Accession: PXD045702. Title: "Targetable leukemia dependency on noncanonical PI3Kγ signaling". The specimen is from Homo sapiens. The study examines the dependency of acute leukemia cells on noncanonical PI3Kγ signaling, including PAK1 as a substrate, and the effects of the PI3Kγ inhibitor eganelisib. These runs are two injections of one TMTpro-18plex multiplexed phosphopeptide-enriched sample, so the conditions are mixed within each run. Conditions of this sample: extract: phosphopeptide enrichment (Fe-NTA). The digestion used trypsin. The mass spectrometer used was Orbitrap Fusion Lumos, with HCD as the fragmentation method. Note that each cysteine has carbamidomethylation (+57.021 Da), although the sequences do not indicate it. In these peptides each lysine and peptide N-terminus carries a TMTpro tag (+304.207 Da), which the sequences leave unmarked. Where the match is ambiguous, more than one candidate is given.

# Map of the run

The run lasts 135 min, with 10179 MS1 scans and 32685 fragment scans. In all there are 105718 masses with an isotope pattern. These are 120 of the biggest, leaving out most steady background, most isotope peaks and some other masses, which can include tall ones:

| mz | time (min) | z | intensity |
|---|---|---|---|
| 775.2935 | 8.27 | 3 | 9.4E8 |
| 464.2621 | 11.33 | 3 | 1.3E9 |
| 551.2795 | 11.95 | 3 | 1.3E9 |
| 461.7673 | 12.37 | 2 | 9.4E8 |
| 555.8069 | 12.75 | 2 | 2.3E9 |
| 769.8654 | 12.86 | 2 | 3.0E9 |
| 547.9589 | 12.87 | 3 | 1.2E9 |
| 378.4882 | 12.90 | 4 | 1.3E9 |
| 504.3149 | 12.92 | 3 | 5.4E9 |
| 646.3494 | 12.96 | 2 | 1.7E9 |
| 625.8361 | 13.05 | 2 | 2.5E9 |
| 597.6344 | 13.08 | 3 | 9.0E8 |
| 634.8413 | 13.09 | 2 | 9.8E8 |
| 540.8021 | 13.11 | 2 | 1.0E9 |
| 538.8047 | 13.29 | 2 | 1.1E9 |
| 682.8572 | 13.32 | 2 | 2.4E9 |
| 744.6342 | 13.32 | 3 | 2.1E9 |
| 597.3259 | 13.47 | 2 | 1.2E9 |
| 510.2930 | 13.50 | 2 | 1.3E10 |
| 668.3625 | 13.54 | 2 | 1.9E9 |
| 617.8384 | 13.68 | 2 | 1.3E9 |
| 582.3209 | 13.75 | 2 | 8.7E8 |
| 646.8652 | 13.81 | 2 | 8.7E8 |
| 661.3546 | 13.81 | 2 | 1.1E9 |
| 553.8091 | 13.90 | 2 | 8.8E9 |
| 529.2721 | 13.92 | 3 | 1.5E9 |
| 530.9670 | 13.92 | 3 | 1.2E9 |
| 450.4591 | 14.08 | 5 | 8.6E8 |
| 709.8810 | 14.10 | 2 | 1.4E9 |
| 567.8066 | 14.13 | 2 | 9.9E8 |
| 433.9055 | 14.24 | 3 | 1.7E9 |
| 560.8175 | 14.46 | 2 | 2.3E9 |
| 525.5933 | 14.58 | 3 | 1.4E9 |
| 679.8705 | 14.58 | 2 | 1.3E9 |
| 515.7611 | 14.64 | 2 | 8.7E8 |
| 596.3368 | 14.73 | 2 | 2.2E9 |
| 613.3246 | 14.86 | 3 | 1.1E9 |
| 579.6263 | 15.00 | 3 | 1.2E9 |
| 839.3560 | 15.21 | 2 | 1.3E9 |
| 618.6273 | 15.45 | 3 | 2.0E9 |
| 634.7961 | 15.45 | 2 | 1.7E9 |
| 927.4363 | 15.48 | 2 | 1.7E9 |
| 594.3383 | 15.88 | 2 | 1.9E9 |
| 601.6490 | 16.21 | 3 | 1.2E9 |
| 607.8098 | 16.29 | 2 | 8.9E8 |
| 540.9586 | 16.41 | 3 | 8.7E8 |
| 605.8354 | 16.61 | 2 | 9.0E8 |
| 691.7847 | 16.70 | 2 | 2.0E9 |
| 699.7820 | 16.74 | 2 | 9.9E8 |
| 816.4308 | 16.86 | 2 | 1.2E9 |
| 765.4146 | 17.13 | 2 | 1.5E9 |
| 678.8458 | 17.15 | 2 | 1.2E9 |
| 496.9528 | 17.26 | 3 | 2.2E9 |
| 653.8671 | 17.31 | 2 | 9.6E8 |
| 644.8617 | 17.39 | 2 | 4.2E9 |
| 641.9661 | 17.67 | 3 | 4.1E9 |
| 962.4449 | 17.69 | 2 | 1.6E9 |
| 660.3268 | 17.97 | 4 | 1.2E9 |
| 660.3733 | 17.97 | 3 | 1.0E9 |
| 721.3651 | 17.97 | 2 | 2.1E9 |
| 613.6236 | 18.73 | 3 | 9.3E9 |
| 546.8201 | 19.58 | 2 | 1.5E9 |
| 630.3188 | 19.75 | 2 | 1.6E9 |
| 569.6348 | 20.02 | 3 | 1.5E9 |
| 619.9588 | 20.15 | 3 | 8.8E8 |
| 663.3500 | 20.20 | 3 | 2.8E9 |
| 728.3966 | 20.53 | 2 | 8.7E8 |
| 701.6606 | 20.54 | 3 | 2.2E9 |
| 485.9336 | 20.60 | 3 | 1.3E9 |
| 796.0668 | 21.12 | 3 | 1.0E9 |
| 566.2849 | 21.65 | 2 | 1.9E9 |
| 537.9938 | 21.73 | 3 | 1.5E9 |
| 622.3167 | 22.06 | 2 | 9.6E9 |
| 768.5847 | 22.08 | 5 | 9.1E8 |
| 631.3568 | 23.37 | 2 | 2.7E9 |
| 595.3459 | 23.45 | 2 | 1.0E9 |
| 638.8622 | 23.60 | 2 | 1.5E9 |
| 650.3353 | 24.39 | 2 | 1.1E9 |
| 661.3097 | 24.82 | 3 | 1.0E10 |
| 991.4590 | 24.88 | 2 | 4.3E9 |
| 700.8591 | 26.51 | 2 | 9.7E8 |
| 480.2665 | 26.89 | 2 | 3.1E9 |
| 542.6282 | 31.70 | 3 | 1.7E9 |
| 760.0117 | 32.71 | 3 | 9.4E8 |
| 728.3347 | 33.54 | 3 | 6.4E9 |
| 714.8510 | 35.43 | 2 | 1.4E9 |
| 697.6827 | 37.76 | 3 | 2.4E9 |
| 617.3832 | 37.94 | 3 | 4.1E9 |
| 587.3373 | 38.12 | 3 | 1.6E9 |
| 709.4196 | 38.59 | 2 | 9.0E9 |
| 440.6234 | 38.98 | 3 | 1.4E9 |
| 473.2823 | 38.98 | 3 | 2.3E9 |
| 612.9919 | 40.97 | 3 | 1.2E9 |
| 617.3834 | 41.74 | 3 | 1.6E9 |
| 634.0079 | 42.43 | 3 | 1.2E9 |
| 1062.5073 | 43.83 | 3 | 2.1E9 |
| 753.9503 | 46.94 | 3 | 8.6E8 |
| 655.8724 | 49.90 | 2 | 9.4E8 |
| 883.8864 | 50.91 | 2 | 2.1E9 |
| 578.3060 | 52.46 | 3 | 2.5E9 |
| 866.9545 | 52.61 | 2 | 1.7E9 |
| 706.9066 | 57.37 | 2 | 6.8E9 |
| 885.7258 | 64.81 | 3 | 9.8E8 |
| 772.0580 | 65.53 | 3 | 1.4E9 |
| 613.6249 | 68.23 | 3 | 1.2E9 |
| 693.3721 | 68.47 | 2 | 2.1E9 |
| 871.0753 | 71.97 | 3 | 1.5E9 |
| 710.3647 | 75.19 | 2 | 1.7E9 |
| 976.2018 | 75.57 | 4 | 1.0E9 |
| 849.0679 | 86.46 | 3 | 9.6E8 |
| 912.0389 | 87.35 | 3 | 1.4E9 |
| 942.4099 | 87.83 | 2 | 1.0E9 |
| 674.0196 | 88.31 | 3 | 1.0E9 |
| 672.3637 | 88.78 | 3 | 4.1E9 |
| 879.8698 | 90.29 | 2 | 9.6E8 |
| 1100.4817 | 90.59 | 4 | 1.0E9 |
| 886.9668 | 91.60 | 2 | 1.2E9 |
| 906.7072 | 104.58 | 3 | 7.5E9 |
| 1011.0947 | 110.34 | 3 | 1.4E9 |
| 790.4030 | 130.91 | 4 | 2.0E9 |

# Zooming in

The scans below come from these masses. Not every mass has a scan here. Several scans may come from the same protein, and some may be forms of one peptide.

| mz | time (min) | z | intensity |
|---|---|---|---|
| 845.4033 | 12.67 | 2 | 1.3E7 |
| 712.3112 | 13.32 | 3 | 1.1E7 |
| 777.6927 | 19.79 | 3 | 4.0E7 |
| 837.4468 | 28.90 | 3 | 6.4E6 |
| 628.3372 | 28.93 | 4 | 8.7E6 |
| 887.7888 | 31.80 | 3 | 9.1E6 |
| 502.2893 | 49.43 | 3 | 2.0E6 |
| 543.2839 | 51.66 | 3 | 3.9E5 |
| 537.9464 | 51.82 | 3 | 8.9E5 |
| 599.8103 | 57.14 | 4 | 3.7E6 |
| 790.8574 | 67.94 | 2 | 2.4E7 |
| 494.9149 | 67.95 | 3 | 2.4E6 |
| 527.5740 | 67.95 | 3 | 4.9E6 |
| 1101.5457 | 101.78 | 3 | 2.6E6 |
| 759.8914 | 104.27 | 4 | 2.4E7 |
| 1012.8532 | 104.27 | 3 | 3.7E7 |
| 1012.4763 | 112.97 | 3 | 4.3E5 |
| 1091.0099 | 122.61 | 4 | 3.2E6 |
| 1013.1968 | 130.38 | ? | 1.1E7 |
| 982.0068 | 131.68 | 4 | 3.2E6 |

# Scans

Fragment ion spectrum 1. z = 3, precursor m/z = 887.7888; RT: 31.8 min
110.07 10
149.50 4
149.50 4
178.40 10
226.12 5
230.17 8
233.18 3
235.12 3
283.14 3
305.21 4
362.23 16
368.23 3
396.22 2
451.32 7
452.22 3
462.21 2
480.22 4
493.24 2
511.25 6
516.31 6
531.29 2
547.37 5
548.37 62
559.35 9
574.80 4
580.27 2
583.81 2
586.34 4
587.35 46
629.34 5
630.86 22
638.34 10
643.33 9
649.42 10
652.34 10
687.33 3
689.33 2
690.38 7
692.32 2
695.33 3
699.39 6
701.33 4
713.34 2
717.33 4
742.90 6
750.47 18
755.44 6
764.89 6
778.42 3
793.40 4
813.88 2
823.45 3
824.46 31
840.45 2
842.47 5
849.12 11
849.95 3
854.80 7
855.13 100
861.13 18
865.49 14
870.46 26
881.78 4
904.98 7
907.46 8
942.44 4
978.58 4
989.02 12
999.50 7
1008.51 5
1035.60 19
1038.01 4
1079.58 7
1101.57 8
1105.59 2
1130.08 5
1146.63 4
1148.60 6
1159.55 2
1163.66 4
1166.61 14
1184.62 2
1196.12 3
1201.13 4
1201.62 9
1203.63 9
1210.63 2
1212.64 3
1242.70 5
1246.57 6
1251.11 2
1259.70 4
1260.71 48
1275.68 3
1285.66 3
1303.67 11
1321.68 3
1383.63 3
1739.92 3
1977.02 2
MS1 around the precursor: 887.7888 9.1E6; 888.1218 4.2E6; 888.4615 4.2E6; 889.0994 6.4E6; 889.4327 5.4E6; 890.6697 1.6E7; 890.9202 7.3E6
ID: GPGAPAS[Phospho]PSASHPQGLDTTPK (high, 98%)
Protein: Rho GTPase-activating protein 4 (ARHGAP4, P98171)
Annotated peaks: y1 = 451.32; y2 = 548.37; y3 = 649.42; y4 = 750.47; y5 = 865.49; y6 = 978.58; y7 = 1035.60; y8 = 1163.66; y9 = 1260.71; y9(2+) = 630.86; y10(2+) = 699.39; y11(2+) = 742.90; y12(2+) = 778.42; y14 = 1739.92; y14(2+) = 870.46; y17(2+) = 1038.01; b1 = 362.23; b3 = 516.31; b4 = 587.35; b6 = 755.44; b12(2+) = 701.33; b14(2+) = 813.88; y8-NH3 = 1146.63; y9-H2O = 1242.70; y10-H2O(2+) = 690.38; y15-H3PO4(2+) = 904.98; y17-H3PO4 = 1977.02; y17-H3PO4(2+) = 989.02; y20-H3PO4(2+) = 1101.57; b7-H3PO4 = 824.46; b10-H3PO4 = 1079.58; b10-H2O = 1159.55; b11-H3PO4 = 1166.61; b11-H2O = 1246.57; b12-H3PO4 = 1303.67; b12-H2O = 1383.63; b12-H3PO4(2+) = 652.34; b12-H2O(2+) = 692.32; b14-H3PO4(2+) = 764.89; b15-H3PO4(2+) = 793.40; b16-H3PO4(2+) = 849.95; b17-H3PO4(2+) = 907.46; b19-H3PO4(2+) = 1008.51; a4 = 559.35; prec-H3PO4(3+) = 855.13; prec-H2O(3+) = 881.78; internal PQ = 226.12; internal HP = 235.12; internal PQG = 283.14; internal PQGL = 396.22; internal PSASH = 480.22; internal PQGLD = 511.25; imm. H = 110.07; intact tag = 305.21

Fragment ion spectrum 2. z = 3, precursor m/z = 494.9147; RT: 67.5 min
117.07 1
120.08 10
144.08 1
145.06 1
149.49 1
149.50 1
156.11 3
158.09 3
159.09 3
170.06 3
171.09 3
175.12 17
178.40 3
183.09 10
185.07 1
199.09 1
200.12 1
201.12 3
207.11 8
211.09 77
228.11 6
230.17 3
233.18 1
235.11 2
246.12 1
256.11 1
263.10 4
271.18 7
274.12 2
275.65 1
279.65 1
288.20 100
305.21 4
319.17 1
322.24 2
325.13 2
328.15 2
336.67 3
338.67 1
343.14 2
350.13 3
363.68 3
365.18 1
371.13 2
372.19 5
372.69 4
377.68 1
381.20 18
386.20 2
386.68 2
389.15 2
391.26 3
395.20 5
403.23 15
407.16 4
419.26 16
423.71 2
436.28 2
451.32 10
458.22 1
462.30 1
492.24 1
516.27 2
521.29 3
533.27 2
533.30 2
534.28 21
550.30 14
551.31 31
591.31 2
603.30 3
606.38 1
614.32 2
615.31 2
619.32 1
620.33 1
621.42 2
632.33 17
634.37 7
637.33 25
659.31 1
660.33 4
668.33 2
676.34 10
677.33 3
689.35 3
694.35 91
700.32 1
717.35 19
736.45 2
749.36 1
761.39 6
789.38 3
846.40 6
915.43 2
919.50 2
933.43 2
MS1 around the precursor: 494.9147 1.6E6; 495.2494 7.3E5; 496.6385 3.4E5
ID: NDS[Dehydrated]WGSFDLR (fairly high, 85%)
Protein: FMR1-interacting protein NUFIP2 (NUFIP2, Q7Z417)
Annotated peaks: y1 = 175.12; y2 = 288.20; y3 = 403.23; y4 = 550.30; y4(2+) = 275.65; y5 = 637.33; y5(2+) = 319.17; y6 = 694.35; b1 = 419.26; b2 = 534.28; b3 = 603.30; b4 = 789.38; b5 = 846.40; b6 = 933.43; y1-NH3 = 158.09; y2-NH3 = 271.18; y3-NH3 = 386.20; y4-NH3 = 533.27; y5-H2O = 619.32; y6-H2O = 676.34; y6-H2O(2+) = 338.67; b2-H2O = 516.27; b6-H2O = 915.43; a1 = 391.26; a4 = 761.39; internal GS-CO = 117.07; internal GS = 145.06; internal SF-CO = 207.11; internal S[Dehydrated]W-CO = 228.11; internal SF = 235.11; internal S[Dehydrated]W = 256.11; internal FD = 263.10; internal SFD = 350.13; internal DS[Dehydrated]W = 371.13; internal GSFD = 407.16; imm. F = 120.08; imm. W = 159.09; intact tag = 305.21

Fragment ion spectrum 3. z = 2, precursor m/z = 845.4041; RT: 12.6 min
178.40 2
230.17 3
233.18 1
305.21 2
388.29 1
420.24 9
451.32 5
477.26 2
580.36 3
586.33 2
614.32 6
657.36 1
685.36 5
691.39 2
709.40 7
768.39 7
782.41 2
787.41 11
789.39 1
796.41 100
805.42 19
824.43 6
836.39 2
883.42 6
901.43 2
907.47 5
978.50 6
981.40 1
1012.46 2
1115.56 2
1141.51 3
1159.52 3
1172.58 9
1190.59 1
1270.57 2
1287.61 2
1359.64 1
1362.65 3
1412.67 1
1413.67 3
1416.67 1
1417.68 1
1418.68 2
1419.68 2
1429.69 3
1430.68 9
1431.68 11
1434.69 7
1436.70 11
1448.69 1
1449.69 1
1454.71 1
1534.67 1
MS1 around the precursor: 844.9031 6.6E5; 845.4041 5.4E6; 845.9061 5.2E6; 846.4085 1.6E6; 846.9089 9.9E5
ID: DGHAT[Phospho]DEEK (high, 99%)
Protein: Transforming acidic coiled-coil-containing protein 1 (TACC1, O75410)
Annotated peaks: y1 = 451.32; y2 = 580.36; y3 = 709.40; y4 = 824.43; y8 = 1270.57; b1 = 420.24; b2 = 477.26; b3 = 614.32; b4 = 685.36; b6 = 981.40; y3-H2O = 691.39; y5-H3PO4 = 907.47; y6-H3PO4 = 978.50; y7-H3PO4 = 1115.56; y8-H3PO4 = 1172.58; b5-H3PO4 = 768.39; b6-H3PO4 = 883.42; b7-H3PO4 = 1012.46; b8-H3PO4 = 1141.51; a3 = 586.33; a4 = 657.36; prec-H3PO4(2+) = 796.41; prec-H2O(2+) = 836.39; intact tag = 305.21

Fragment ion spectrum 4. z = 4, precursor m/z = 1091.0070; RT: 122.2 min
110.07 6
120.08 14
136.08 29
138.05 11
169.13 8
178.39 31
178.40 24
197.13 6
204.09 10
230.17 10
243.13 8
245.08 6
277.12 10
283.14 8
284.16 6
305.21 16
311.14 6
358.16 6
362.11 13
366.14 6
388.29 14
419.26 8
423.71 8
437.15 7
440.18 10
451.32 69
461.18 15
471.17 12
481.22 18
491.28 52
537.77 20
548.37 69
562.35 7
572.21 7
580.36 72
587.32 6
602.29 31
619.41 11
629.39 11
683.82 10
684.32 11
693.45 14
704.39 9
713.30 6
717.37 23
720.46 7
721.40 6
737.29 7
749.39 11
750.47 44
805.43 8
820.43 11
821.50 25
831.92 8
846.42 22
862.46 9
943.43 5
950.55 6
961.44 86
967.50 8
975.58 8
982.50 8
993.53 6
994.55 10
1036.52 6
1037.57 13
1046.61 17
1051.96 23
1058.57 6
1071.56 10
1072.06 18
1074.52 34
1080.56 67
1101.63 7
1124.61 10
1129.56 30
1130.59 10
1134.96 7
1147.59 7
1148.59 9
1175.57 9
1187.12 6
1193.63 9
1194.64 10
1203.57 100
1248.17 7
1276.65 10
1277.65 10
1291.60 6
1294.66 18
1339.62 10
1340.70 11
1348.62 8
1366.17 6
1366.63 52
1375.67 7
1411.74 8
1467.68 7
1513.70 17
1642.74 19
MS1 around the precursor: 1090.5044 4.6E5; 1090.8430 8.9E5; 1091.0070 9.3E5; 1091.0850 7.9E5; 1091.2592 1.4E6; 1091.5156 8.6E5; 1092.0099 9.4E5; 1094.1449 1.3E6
ID: GEPEEDLEYFECSNVPVSTINHAFS[Phospho]SSEAGIEK picked at isotope +1 (medium, 80%); or GEPEEDLEYFECSN[Deamidated]VPVSTINHAFS[Phospho]SSEAGIEK (very low, 10%); or GEPEEDLEYFECSNVPVSTINHAFSS[Phospho]SEAGIEK picked at isotope +1 (very low, 5%)
Protein: Transforming acidic coiled-coil-containing protein 1 (TACC1, O75410)
Annotated peaks (first sequence): y1 = 451.32; y2 = 580.36; y3 = 693.45; y4 = 750.47; y5 = 821.50; y6 = 950.55; y7 = 1037.57; y8 = 1124.61; y9 = 1291.60; y18(2+) = 1129.56; b2 = 491.28; b4 = 717.37; b5 = 846.42; b6 = 961.44; b7 = 1074.52; b8 = 1203.57; b9 = 1366.63; b10 = 1513.70; b11 = 1642.74; y2-H2O = 562.35; y9-H3PO4 = 1193.63; y10-H3PO4 = 1340.70; y11-H3PO4 = 1411.74; y13-H3PO4(2+) = 831.92; y16-H3PO4(2+) = 982.50; y18-H3PO4(2+) = 1080.56; y20-H3PO4(2+) = 1187.12; b6-H2O = 943.43; b9-H2O = 1348.62; a8 = 1175.57; internal VP-CO = 169.13; internal VP = 197.13; internal LE = 243.13; internal ED = 245.08; internal FE = 277.12; internal YF-CO = 283.14; internal PVS = 284.16; internal YF = 311.14; internal EDL = 358.16; internal CSN = 362.11; internal FEC = 437.15; internal EYF = 440.18; internal CSNV = 461.18; internal PEED = 471.17; internal PEEDLE = 713.30; imm. H = 110.07; imm. F = 120.08; imm. Y = 136.08; intact tag = 305.21; y9-H3PO4 isotope = 1194.64

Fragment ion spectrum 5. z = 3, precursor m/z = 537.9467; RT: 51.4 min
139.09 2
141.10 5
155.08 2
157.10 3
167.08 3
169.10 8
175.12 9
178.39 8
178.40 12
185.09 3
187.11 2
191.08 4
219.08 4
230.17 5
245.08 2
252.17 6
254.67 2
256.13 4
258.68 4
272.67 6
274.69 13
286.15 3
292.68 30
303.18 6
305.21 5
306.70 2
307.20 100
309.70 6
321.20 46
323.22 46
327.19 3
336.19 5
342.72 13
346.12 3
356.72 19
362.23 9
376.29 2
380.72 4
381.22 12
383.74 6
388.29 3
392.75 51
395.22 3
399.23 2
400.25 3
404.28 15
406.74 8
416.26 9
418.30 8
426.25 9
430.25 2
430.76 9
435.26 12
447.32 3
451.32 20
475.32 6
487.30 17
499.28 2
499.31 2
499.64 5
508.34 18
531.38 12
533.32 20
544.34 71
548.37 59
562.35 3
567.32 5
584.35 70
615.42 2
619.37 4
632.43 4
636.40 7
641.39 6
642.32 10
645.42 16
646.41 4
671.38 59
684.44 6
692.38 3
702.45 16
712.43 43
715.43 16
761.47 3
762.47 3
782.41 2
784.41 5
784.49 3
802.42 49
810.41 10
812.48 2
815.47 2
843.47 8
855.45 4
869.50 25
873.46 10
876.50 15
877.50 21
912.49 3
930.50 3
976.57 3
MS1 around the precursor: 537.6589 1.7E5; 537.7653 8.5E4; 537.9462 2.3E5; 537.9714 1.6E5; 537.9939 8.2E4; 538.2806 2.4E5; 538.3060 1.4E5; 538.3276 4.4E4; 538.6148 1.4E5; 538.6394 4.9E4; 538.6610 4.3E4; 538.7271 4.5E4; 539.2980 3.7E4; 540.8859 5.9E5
ID: GLS[Phospho]PAMSPALQR (high, 99%)
Protein: Splicing factor ESS-2 homolog (ESS2, Q96DF8)
Annotated peaks: y1 = 175.12; y2 = 303.18; y3 = 416.26; y4 = 487.30; y5 = 584.35; y5(2+) = 292.68; y6 = 671.38; y6(2+) = 336.19; y7 = 802.42; y8 = 873.46; b1 = 362.23; b2 = 475.32; b3 = 642.32; b5 = 810.41; y2-NH3 = 286.15; y3-NH3 = 399.23; y5-NH3 = 567.32; y6-H2O(2+) = 327.19; y7-H2O = 784.41; y8-H2O = 855.45; b3-H3PO4 = 544.34; b4-H3PO4 = 641.39; b5-H3PO4 = 712.43; b6-H3PO4 = 843.47; b7-H3PO4 = 930.50; a2 = 447.32; a5 = 782.41; internal SPA = 256.13; intact tag = 305.21

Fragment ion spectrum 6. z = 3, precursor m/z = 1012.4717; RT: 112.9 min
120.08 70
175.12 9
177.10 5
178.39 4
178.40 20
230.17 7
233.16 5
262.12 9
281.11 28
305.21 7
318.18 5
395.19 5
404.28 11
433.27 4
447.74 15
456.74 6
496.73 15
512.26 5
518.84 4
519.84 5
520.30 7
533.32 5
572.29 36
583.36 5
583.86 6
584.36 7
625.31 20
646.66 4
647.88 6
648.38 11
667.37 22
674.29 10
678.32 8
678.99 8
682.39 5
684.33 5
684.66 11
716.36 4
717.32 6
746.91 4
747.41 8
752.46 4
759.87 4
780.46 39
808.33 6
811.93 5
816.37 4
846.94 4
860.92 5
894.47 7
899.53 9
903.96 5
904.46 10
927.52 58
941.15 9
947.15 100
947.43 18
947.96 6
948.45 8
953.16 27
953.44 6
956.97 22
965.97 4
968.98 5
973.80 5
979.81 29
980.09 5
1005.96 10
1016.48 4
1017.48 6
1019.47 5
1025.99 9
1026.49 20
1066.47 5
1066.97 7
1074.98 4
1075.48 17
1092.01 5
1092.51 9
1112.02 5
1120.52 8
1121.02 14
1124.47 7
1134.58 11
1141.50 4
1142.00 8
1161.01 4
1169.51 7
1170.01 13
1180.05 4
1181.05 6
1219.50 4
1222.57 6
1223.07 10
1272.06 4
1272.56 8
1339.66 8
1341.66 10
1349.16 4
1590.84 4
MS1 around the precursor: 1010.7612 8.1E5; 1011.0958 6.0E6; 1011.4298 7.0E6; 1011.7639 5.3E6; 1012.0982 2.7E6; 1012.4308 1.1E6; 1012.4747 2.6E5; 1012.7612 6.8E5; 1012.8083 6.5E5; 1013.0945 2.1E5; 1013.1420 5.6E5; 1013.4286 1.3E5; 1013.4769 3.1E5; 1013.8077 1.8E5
ID: GASFLFPPAESLS[Phospho]PEEPRS[Phospho]PGGWR (medium, 70%); or GASFLFPPAES[Phospho]LSPEEPRS[Phospho]PGGWR (very low, 20%)
Protein: Inositol-trisphosphate 3-kinase B (ITPKB, P27987)
Annotated peaks (first sequence): y1 = 175.12; y5 = 572.29; y8(2+) = 496.73; y11(2+) = 674.29; b2 = 433.27; b3 = 520.30; b4 = 667.37; b5 = 780.46; b6 = 927.52; y8-H3PO4 = 894.47; y8-H3PO4(2+) = 447.74; y9-H3PO4(2+) = 512.26; y11-H3PO4(2+) = 625.31; y18-H3PO4(2+) = 1005.96; b13-H3PO4 = 1590.84; b20-NH3(2+) = 1272.56; a5 = 752.46; a6 = 899.53; prec-H3PO4(3+) = 979.81; internal PPAE = 395.19; imm. F = 120.08; intact tag = 305.21

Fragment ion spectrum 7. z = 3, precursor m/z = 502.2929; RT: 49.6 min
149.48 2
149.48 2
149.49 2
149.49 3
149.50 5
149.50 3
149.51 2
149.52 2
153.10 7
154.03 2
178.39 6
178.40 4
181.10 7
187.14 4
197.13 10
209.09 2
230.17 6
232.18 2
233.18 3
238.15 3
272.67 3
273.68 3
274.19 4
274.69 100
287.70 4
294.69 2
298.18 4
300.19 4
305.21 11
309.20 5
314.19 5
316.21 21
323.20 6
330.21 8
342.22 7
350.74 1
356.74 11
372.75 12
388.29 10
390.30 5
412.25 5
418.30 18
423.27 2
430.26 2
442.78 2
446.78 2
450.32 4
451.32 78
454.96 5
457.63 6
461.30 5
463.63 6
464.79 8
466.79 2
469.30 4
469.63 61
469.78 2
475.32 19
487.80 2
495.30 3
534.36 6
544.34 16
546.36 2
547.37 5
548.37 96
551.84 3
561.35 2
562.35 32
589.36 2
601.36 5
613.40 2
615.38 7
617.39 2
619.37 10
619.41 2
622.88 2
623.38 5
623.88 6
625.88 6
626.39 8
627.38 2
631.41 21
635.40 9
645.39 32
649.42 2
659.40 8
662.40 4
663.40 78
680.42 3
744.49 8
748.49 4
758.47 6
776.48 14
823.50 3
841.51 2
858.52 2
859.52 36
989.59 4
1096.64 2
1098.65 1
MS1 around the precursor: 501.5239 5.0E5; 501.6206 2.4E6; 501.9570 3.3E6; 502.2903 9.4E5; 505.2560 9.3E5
ID: LGSTLT[Phospho]PK (high, 99%)
Protein: Transforming acidic coiled-coil-containing protein 1 (TACC1, O75410)
Annotated peaks: y1 = 451.32; y2 = 548.37; y2(2+) = 274.69; b1 = 418.30; b2 = 475.32; b3 = 562.35; b4 = 663.40; b5 = 776.48; y3-H3PO4 = 631.41; y3-H3PO4(2+) = 316.21; y4-H3PO4 = 744.49; y4-H3PO4(2+) = 372.75; y5-H3PO4(2+) = 423.27; y6-H3PO4(2+) = 466.79; y7-H3PO4 = 989.59; y7-H3PO4(2+) = 495.30; b3-H2O = 544.34; b4-H2O = 645.39; b5-H2O = 758.47; b6-H3PO4 = 859.52; a1 = 390.30; a3 = 534.36; a4 = 635.40; a5 = 748.49; prec-H3PO4(3+) = 469.63; intact tag = 305.21

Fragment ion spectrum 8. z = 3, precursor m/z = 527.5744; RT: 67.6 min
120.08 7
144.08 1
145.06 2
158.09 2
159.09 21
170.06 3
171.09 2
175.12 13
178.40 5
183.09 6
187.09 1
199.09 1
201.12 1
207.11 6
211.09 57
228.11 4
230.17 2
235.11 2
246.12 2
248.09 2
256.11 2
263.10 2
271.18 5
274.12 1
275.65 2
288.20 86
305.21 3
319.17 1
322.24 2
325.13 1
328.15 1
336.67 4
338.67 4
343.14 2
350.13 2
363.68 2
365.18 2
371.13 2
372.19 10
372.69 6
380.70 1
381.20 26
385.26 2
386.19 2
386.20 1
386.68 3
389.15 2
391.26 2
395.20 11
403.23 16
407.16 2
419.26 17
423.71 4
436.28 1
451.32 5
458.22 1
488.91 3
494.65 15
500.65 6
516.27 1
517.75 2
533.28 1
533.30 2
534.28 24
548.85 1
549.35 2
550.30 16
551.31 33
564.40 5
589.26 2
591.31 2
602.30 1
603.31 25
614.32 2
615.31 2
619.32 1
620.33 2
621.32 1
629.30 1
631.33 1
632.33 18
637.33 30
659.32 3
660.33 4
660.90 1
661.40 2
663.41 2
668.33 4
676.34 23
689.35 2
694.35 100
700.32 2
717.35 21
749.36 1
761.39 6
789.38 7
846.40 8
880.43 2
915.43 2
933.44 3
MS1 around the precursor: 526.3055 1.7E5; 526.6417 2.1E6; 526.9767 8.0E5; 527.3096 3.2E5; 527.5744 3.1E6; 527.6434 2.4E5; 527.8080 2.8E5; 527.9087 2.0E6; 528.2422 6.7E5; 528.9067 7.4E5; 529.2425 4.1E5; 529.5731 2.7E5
Against scan 2, this peptide measures about 97.98 Da heavier. Shared peaks include that scan's y1, y2, y3, y4, y4(2+), y5, y5(2+) and y6.
ID: NDS[Phospho]WGSFDLR (high, 99%)
Protein: FMR1-interacting protein NUFIP2 (NUFIP2, Q7Z417)
Annotated peaks: y1 = 175.12; y2 = 288.20; y3 = 403.23; y4 = 550.30; y4(2+) = 275.65; y5 = 637.33; y5(2+) = 319.17; y6 = 694.35; y7 = 880.43; b1 = 419.26; b2 = 534.28; y1-NH3 = 158.09; y2-NH3 = 271.18; y3-NH3 = 386.20; y4-NH3 = 533.28; y5-H2O = 619.32; y6-H2O = 676.34; y6-H2O(2+) = 338.67; b2-H2O = 516.27; b3-H3PO4 = 603.31; b4-H3PO4 = 789.38; b5-H3PO4 = 846.40; b6-H3PO4 = 933.44; a1 = 391.26; internal GS = 145.06; internal SF-CO = 207.11; internal SF = 235.11; internal FD = 263.10; internal SFD = 350.13; internal GSFD = 407.16; imm. F = 120.08; imm. W = 159.09; intact tag = 305.21

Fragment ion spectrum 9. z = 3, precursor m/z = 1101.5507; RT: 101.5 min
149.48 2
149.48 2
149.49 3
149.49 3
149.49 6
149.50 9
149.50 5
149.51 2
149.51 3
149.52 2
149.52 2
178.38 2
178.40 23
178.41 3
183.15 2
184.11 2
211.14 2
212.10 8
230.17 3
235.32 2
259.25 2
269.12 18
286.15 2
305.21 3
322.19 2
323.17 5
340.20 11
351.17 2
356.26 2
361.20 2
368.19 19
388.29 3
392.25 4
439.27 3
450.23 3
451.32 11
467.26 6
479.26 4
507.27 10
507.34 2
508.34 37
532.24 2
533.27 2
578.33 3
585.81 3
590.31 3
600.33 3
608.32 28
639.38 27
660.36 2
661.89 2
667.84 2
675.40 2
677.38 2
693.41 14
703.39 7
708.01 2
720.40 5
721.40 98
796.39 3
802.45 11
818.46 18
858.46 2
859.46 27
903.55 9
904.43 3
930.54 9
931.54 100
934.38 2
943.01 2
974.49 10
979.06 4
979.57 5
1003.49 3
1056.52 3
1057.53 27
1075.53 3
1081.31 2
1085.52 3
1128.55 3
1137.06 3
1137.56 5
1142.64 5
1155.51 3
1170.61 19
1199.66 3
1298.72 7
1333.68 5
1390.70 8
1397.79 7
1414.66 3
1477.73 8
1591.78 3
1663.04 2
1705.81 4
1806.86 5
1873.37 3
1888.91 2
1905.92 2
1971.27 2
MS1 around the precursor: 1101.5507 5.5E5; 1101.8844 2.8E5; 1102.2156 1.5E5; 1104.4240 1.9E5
ID: SDTIPIPNGVVT[Phospho]NNSGYITN[Deamidated]GYMGK picked at isotope +1 (fairly high, 90%)
Protein: FMR1-interacting protein NUFIP2 (NUFIP2, Q7Z417)
Annotated peaks: y1 = 451.32; y2 = 508.34; y3 = 639.38; y4 = 802.45; y5 = 859.46; y6 = 974.49; y7 = 1075.53; b1 = 392.25; b2 = 507.27; b3 = 608.32; b4 = 721.40; b5 = 818.46; b6 = 931.54; b8 = 1142.64; b9 = 1199.66; b10 = 1298.72; b11 = 1397.79; y7-H2O = 1057.53; y8-H2O = 1170.61; y8-H2O(2+) = 585.81; y9-H2O = 1333.68; y10-H2O = 1390.70; y11-H2O = 1477.73; y12-H2O = 1591.78; y12-H2O(2+) = 796.39; y13-H2O = 1705.81; y14-H3PO4 = 1806.86; y15-H3PO4 = 1905.92; y19-H3PO4(2+) = 1137.06; b3-H2O = 590.31; b4-H2O = 703.39; a4 = 693.41; a6 = 903.55; internal IP-CO = 183.15; internal PN-CO = 184.11; internal IP = 211.14; internal PN = 212.10; internal PNG = 269.12; internal PNGV = 368.19; internal PNGVV = 467.26; internal PIPNG = 479.26; internal PIPNGV = 578.33; intact tag = 305.21; y19-H3PO4(2+) isotope = 1137.56

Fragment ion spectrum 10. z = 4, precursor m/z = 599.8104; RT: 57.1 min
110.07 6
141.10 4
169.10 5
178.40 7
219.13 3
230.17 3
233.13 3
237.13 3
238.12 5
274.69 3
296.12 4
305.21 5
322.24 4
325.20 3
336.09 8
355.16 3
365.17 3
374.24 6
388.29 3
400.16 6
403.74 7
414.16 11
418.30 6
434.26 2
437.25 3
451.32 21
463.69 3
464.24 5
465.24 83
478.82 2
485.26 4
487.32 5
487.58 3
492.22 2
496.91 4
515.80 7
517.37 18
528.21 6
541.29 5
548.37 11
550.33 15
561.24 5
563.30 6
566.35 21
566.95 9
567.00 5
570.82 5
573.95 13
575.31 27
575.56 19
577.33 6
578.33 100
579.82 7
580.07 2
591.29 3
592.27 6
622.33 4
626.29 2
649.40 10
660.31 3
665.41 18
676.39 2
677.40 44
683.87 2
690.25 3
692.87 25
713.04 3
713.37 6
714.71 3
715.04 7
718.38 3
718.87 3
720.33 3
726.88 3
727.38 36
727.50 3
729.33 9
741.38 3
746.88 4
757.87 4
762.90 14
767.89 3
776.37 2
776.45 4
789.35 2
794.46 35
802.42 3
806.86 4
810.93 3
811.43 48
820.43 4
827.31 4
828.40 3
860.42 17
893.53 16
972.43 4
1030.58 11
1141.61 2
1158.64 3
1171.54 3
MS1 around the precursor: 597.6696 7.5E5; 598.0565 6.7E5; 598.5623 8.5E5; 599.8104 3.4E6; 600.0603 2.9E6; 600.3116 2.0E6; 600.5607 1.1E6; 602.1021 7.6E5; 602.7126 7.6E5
ID: CLVPAS[Phospho]PEQHVEVDK (high, 99%)
Protein: Rho GTPase-activating protein 4 (ARHGAP4, P98171)
Annotated peaks: y1 = 451.32; y2 = 566.35; y3 = 665.41; y4 = 794.46; y5 = 893.53; y6 = 1030.58; y6(2+) = 515.80; y7 = 1158.64; y7(2+) = 579.82; y9(2+) = 692.87; y10(2+) = 776.37; y12(2+) = 860.42; y12(3+) = 573.95; b1 = 465.24; b2 = 578.33; b3 = 677.40; y4-H2O = 776.45; y7-NH3 = 1141.61; y7-H2O(2+) = 570.82; y9-H2O(2+) = 683.87; y10-H3PO4(2+) = 727.38; y11-H3PO4(2+) = 762.90; y12-H3PO4(2+) = 811.43; a1 = 437.25; a2 = 550.33; a3 = 649.40; prec-H3PO4(4+) = 575.31; internal PA-CO = 141.10; internal PA = 169.10; internal HV = 237.13; internal PAS[Phospho] = 336.09; internal PEQ = 355.16; internal PEQH = 492.22; internal PEQHV = 591.29; internal PAS[Phospho]PEQ = 690.25; internal PEQHVE = 720.33; imm. H = 110.07; intact tag = 305.21; prec-H3PO4(4+) isotope = 575.56

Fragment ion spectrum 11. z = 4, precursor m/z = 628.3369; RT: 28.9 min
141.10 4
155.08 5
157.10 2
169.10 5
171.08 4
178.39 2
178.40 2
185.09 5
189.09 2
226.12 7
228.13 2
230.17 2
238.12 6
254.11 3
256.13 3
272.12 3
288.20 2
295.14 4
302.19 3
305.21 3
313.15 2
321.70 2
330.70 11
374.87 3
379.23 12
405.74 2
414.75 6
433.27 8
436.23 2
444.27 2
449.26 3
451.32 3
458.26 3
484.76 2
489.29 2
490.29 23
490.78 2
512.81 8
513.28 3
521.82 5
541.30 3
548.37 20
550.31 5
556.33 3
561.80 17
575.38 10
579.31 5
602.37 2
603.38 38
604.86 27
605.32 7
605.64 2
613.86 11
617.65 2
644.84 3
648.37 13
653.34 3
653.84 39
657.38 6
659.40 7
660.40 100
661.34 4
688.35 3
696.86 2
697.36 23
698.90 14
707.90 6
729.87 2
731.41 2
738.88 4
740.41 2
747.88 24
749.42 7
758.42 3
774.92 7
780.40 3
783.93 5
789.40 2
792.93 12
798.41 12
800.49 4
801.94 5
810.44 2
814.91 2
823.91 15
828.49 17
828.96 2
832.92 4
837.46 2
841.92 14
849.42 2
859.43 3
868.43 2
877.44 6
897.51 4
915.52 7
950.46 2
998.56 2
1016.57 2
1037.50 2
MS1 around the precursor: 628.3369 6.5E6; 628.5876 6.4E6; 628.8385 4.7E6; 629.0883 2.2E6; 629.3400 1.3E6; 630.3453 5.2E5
ID: QGLGPASTTSPSPGPRS[Phospho]PK (high, 98%)
Protein: Rho GTPase-activating protein 4 (ARHGAP4, P98171)
Annotated peaks: y1 = 451.32; y2 = 548.37; y5(2+) = 484.76; y6(2+) = 513.28; y7(2+) = 561.80; y7(3+) = 374.87; y8(2+) = 605.32; y9(2+) = 653.84; y10(2+) = 697.36; y11(2+) = 747.88; y12(2+) = 798.41; y13(2+) = 841.92; y14(2+) = 877.44; y15(3+) = 617.65; b1 = 433.27; b2 = 490.29; b3 = 603.38; b4 = 660.40; b6 = 828.49; b7 = 915.52; b8 = 1016.57; y7-H3PO4(2+) = 512.81; y8-H3PO4(2+) = 556.33; y9-H3PO4(2+) = 604.86; y9-H2O(2+) = 644.84; y10-H3PO4(2+) = 648.37; y10-H2O(2+) = 688.35; y11-H3PO4(2+) = 698.90; y11-H2O(2+) = 738.88; y12-H3PO4(2+) = 749.42; y12-H2O(2+) = 789.40; y13-H3PO4(2+) = 792.93; y13-H2O(2+) = 832.92; y14-H2O(2+) = 868.43; b7-H2O = 897.51; b8-H2O = 998.56; a3 = 575.38; a6 = 800.49; internal PA-CO = 141.10; internal GP = 155.08; internal SP-CO = 157.10; internal PA = 169.10; internal ST-H2O = 171.08; internal SP = 185.09; internal ST = 189.09; internal GPA = 226.12; internal GLG = 228.13; internal PAS-H2O = 238.12; internal SPS-H2O = 254.11; internal PAS = 256.13; internal SPS = 272.12; internal GPAS = 313.15; intact tag = 305.21

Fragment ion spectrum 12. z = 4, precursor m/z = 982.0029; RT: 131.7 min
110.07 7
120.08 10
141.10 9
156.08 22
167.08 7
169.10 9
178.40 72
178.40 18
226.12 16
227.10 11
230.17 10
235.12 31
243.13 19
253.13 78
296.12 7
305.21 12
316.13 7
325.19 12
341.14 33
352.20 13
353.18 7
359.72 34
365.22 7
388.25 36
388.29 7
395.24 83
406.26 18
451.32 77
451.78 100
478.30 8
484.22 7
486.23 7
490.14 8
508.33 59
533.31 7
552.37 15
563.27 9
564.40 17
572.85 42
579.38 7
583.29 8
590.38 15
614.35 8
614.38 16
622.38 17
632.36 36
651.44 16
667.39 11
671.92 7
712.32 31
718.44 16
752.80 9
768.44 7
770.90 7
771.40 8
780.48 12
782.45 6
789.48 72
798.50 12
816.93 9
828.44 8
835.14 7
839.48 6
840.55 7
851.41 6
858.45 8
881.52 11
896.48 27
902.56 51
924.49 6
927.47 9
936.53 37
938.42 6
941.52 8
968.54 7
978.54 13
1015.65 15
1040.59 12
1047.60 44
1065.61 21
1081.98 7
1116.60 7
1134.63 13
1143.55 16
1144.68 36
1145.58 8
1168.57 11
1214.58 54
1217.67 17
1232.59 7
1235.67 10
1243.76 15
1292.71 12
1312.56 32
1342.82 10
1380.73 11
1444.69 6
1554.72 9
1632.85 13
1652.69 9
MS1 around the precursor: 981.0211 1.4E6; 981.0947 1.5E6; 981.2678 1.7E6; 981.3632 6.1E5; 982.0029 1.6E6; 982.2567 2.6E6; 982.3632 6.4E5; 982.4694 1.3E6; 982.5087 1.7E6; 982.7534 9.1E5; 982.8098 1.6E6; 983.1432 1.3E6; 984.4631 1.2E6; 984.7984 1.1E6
ID: ATLQALLEVVASDDGDVLDSFQTS[Phospho]PSTESLK (medium, 80%); or ATLQALLEVVASDDGDVLDSFQTSPS[Phospho]TESLK (very low, 5%)
Protein: Rho GTPase-activating protein 4 (ARHGAP4, P98171)
Annotated peaks (first sequence): y1 = 451.32; y2 = 564.40; y3 = 651.44; y4 = 780.48; y5 = 881.52; y7 = 1065.61; y7(2+) = 533.31; b3 = 590.38; b4 = 718.44; b5 = 789.48; b6 = 902.56; b7 = 1015.65; b8 = 1144.68; b9 = 1243.76; b10 = 1342.82; y7-H2O = 1047.60; y8-H3PO4 = 1134.63; y9-H3PO4 = 1235.67; y10-NH3 = 1444.69; imm. F = 120.08; intact tag = 305.21

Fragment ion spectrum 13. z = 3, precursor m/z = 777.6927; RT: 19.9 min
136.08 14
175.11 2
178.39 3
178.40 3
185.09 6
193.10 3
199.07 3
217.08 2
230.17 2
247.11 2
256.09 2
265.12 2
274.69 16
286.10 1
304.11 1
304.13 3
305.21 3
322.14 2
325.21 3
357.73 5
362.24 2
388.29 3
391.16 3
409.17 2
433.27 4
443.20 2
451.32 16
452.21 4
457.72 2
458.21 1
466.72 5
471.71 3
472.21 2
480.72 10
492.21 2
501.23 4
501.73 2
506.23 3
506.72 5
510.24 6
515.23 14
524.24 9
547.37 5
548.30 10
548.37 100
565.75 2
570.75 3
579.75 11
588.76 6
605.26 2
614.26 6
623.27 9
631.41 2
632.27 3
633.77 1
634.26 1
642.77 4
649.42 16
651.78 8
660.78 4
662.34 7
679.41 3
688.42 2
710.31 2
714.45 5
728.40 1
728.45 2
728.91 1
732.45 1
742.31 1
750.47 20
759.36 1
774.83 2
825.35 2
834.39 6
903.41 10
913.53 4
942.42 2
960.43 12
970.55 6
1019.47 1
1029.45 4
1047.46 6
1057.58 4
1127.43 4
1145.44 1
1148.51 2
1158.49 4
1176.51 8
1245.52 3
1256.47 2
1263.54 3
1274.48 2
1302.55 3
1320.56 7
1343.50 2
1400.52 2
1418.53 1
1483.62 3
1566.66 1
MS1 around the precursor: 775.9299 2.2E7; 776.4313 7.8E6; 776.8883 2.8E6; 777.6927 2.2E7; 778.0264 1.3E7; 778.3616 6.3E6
ID: GADNDGS[Phospho]GSESGYTTPK (high, 99%)
Protein: FMR1-interacting protein NUFIP2 (NUFIP2, Q7Z417)
Annotated peaks: y1 = 451.32; y2 = 548.37; y2(2+) = 274.69; y3 = 649.42; y3(2+) = 325.21; y4 = 750.47; y5 = 913.53; y6 = 970.55; y7 = 1057.58; b1 = 362.24; b2 = 433.27; b3 = 548.30; b4 = 662.34; b6 = 834.39; b9 = 1145.44; b10 = 1274.48; b12 = 1418.53; y3-H2O = 631.41; y4-H2O = 732.45; b5-H2O = 759.36; b7-H3PO4 = 903.41; b8-H3PO4 = 960.43; b9-H3PO4 = 1047.46; b9-H2O = 1127.43; b10-H3PO4 = 1176.51; b10-H2O = 1256.47; b11-H3PO4 = 1263.54; b11-H2O = 1343.50; b12-H3PO4 = 1320.56; b12-H2O = 1400.52; b13-H3PO4 = 1483.62; internal SE-H2O = 199.07; internal SE = 217.08; internal YT-H2O = 247.11; internal YT = 265.12; internal SES-H2O = 286.10; internal SES = 304.11; internal GYT-H2O = 304.13; internal GYT = 322.14; internal SGYT = 409.17; imm. Y = 136.08; intact tag = 305.21

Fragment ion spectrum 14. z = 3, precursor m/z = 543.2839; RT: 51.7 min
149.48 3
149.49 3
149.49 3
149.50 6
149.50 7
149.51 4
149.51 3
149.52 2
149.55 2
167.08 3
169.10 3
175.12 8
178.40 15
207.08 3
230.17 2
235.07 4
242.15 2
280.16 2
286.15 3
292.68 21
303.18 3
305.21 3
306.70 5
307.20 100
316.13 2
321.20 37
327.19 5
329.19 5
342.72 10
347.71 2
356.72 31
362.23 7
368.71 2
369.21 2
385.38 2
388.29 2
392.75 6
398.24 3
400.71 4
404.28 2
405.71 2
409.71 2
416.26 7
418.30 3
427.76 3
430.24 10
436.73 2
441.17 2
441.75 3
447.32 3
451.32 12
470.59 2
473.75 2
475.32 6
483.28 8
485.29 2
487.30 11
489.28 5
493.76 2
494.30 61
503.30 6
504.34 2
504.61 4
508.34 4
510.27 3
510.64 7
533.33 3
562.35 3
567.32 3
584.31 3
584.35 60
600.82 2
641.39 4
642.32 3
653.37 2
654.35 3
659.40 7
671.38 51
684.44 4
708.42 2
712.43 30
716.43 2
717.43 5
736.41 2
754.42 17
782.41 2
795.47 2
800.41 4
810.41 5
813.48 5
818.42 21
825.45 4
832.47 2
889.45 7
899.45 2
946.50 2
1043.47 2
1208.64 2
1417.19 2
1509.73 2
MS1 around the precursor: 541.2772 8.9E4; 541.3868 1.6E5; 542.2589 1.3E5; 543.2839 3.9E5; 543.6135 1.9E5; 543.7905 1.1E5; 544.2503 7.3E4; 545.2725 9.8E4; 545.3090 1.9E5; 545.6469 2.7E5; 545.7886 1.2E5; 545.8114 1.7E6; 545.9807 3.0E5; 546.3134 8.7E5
Compared with scan 5, this peptide measures about 16.01 Da heavier. Shared peaks include that scan's b5, y1, y2, y3, y4, y5, y5(2+) and y6. Moved by the same mass: scan 5's y7 to 818.42, y8 to 889.45.
ID: GLS[Phospho]PAM[Oxidation]SPALQR (fairly high, 90%)
Protein: Splicing factor ESS-2 homolog (ESS2, Q96DF8)
Annotated peaks: y1 = 175.12; y2 = 303.18; y3 = 416.26; y4 = 487.30; y5 = 584.35; y5(2+) = 292.68; y6 = 671.38; y7 = 818.42; y7(2+) = 409.71; y8 = 889.45; y9(2+) = 493.76; b1 = 362.23; b2 = 475.32; b3 = 642.32; b5 = 810.41; y2-NH3 = 286.15; y5-NH3 = 567.32; y6-H2O = 653.37; y6-NH3 = 654.35; y6-H2O(2+) = 327.19; y7-CH4SO = 754.42; y7-H2O = 800.41; y7-H2O(2+) = 400.71; y8-CH4SO = 825.45; b4-H3PO4 = 641.39; b5-H3PO4 = 712.43; b7-H3PO4 = 946.50; a2 = 447.32; a5 = 782.41; internal PAM[Oxidation] = 316.13; internal SPAL = 369.21; intact tag = 305.21

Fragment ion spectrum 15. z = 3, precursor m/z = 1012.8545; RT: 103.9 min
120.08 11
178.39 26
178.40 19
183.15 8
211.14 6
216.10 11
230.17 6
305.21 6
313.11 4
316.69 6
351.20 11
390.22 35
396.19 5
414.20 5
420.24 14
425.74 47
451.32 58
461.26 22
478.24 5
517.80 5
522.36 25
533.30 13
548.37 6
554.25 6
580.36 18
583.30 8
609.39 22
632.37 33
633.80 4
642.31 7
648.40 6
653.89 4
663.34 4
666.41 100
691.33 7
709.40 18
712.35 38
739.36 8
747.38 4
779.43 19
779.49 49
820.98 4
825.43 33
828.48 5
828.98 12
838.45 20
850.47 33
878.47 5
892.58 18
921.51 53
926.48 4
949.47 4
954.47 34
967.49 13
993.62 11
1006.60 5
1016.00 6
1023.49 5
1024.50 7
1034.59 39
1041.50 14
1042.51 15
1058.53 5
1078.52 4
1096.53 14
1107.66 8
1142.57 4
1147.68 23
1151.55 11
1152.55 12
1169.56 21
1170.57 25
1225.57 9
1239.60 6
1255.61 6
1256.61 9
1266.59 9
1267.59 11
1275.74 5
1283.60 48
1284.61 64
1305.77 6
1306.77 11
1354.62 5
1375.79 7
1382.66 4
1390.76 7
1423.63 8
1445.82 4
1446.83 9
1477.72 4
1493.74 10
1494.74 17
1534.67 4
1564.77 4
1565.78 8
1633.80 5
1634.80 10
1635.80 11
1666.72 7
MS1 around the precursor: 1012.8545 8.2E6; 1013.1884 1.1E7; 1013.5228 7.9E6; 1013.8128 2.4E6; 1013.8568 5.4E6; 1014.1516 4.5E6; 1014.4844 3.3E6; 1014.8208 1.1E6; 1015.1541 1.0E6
ID: DYEIESQNPLAS[Phospho]PTNTLLGSAK (high, 98%)
Protein: FMR1-interacting protein NUFIP2 (NUFIP2, Q7Z417)
Annotated peaks: y1 = 451.32; y2 = 522.36; y3 = 609.39; y4 = 666.41; y5 = 779.49; y6 = 892.58; y7 = 993.62; y8 = 1107.66; y10 = 1305.77; b1 = 420.24; b2 = 583.30; b3 = 712.35; b4 = 825.43; b5 = 954.47; b6 = 1041.50; b7 = 1169.56; b8 = 1283.60; b10 = 1493.74; b11 = 1564.77; y4-H2O = 648.40; y12-H3PO4 = 1445.82; y14-H3PO4(2+) = 828.48; b6-H2O = 1023.49; b7-H2O = 1151.55; b12-H3PO4 = 1633.80; a5 = 926.48; a8 = 1255.61; internal GSA = 216.10; internal PTNT = 414.20; intact tag = 305.21; b6 isotope = 1042.51; b7-H2O isotope = 1152.55; b7 isotope = 1170.57; a8 isotope = 1256.61; b8 isotope = 1284.61; b10 isotope = 1494.74

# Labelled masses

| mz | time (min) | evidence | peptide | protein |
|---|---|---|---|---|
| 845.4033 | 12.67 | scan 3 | DGHAT[Phospho]DEEK | TACC1 |
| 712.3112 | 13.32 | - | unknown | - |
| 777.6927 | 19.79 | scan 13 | GADNDGS[Phospho]GSESGYTTPK | NUFIP2 |
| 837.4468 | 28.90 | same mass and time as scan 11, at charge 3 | QGLGPASTTSPSPGPRS[Phospho]PK | ARHGAP4 |
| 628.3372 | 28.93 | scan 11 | QGLGPASTTSPSPGPRS[Phospho]PK | ARHGAP4 |
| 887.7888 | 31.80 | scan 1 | GPGAPAS[Phospho]PSASHPQGLDTTPK | ARHGAP4 |
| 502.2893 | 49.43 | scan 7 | LGSTLT[Phospho]PK | TACC1 |
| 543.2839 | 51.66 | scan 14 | GLS[Phospho]PAM[Oxidation]SPALQR | ESS2 |
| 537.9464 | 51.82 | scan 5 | GLS[Phospho]PAMSPALQR | ESS2 |
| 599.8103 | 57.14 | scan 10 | CLVPAS[Phospho]PEQHVEVDK | ARHGAP4 |
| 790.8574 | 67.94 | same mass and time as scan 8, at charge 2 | NDS[Phospho]WGSFDLR | NUFIP2 |
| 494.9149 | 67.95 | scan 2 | NDS[Dehydrated]WGSFDLR | NUFIP2 |
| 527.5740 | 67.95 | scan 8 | NDS[Phospho]WGSFDLR | NUFIP2 |
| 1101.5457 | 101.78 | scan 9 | SDTIPIPNGVVT[Phospho]NNSGYITN[Deamidated]GYMGK picked at isotope +1 | NUFIP2 |
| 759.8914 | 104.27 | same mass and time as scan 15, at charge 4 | DYEIESQNPLAS[Phospho]PTNTLLGSAK | NUFIP2 |
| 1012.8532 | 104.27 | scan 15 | DYEIESQNPLAS[Phospho]PTNTLLGSAK | NUFIP2 |
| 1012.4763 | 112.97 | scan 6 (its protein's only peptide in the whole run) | GASFLFPPAESLS[Phospho]PEEPRS[Phospho]PGGWR (site uncertain) | ITPKB (rests on one peptide) |
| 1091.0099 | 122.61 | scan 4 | GEPEEDLEYFECSNVPVSTINHAFS[Phospho]SSEAGIEK picked at isotope +1 (modification uncertain) | TACC1 |
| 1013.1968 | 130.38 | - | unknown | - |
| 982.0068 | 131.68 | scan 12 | ATLQALLEVVASDDGDVLDSFQTS[Phospho]PSTESLK (site uncertain) | ARHGAP4 |

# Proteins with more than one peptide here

- Scans 1, 10, 11 and 12: 4 peptides of Rho GTPase-activating protein 4 (ARHGAP4, P98171). These scans cover residues 385-415, 855-869, 890-908 and 924-944 of its 946 residues.
- Scans 2, 8, 9, 13 and 15: 4 peptides of FMR1-interacting protein NUFIP2 (NUFIP2, Q7Z417). These scans cover residues 181-222, 618-639 and 650-659 of its 695 residues.
- Scans 3, 4 and 7: 3 peptides of Transforming acidic coiled-coil-containing protein 1 (TACC1, O75410). These scans cover residues 345-352, 500-508 and 525-557 of its 805 residues.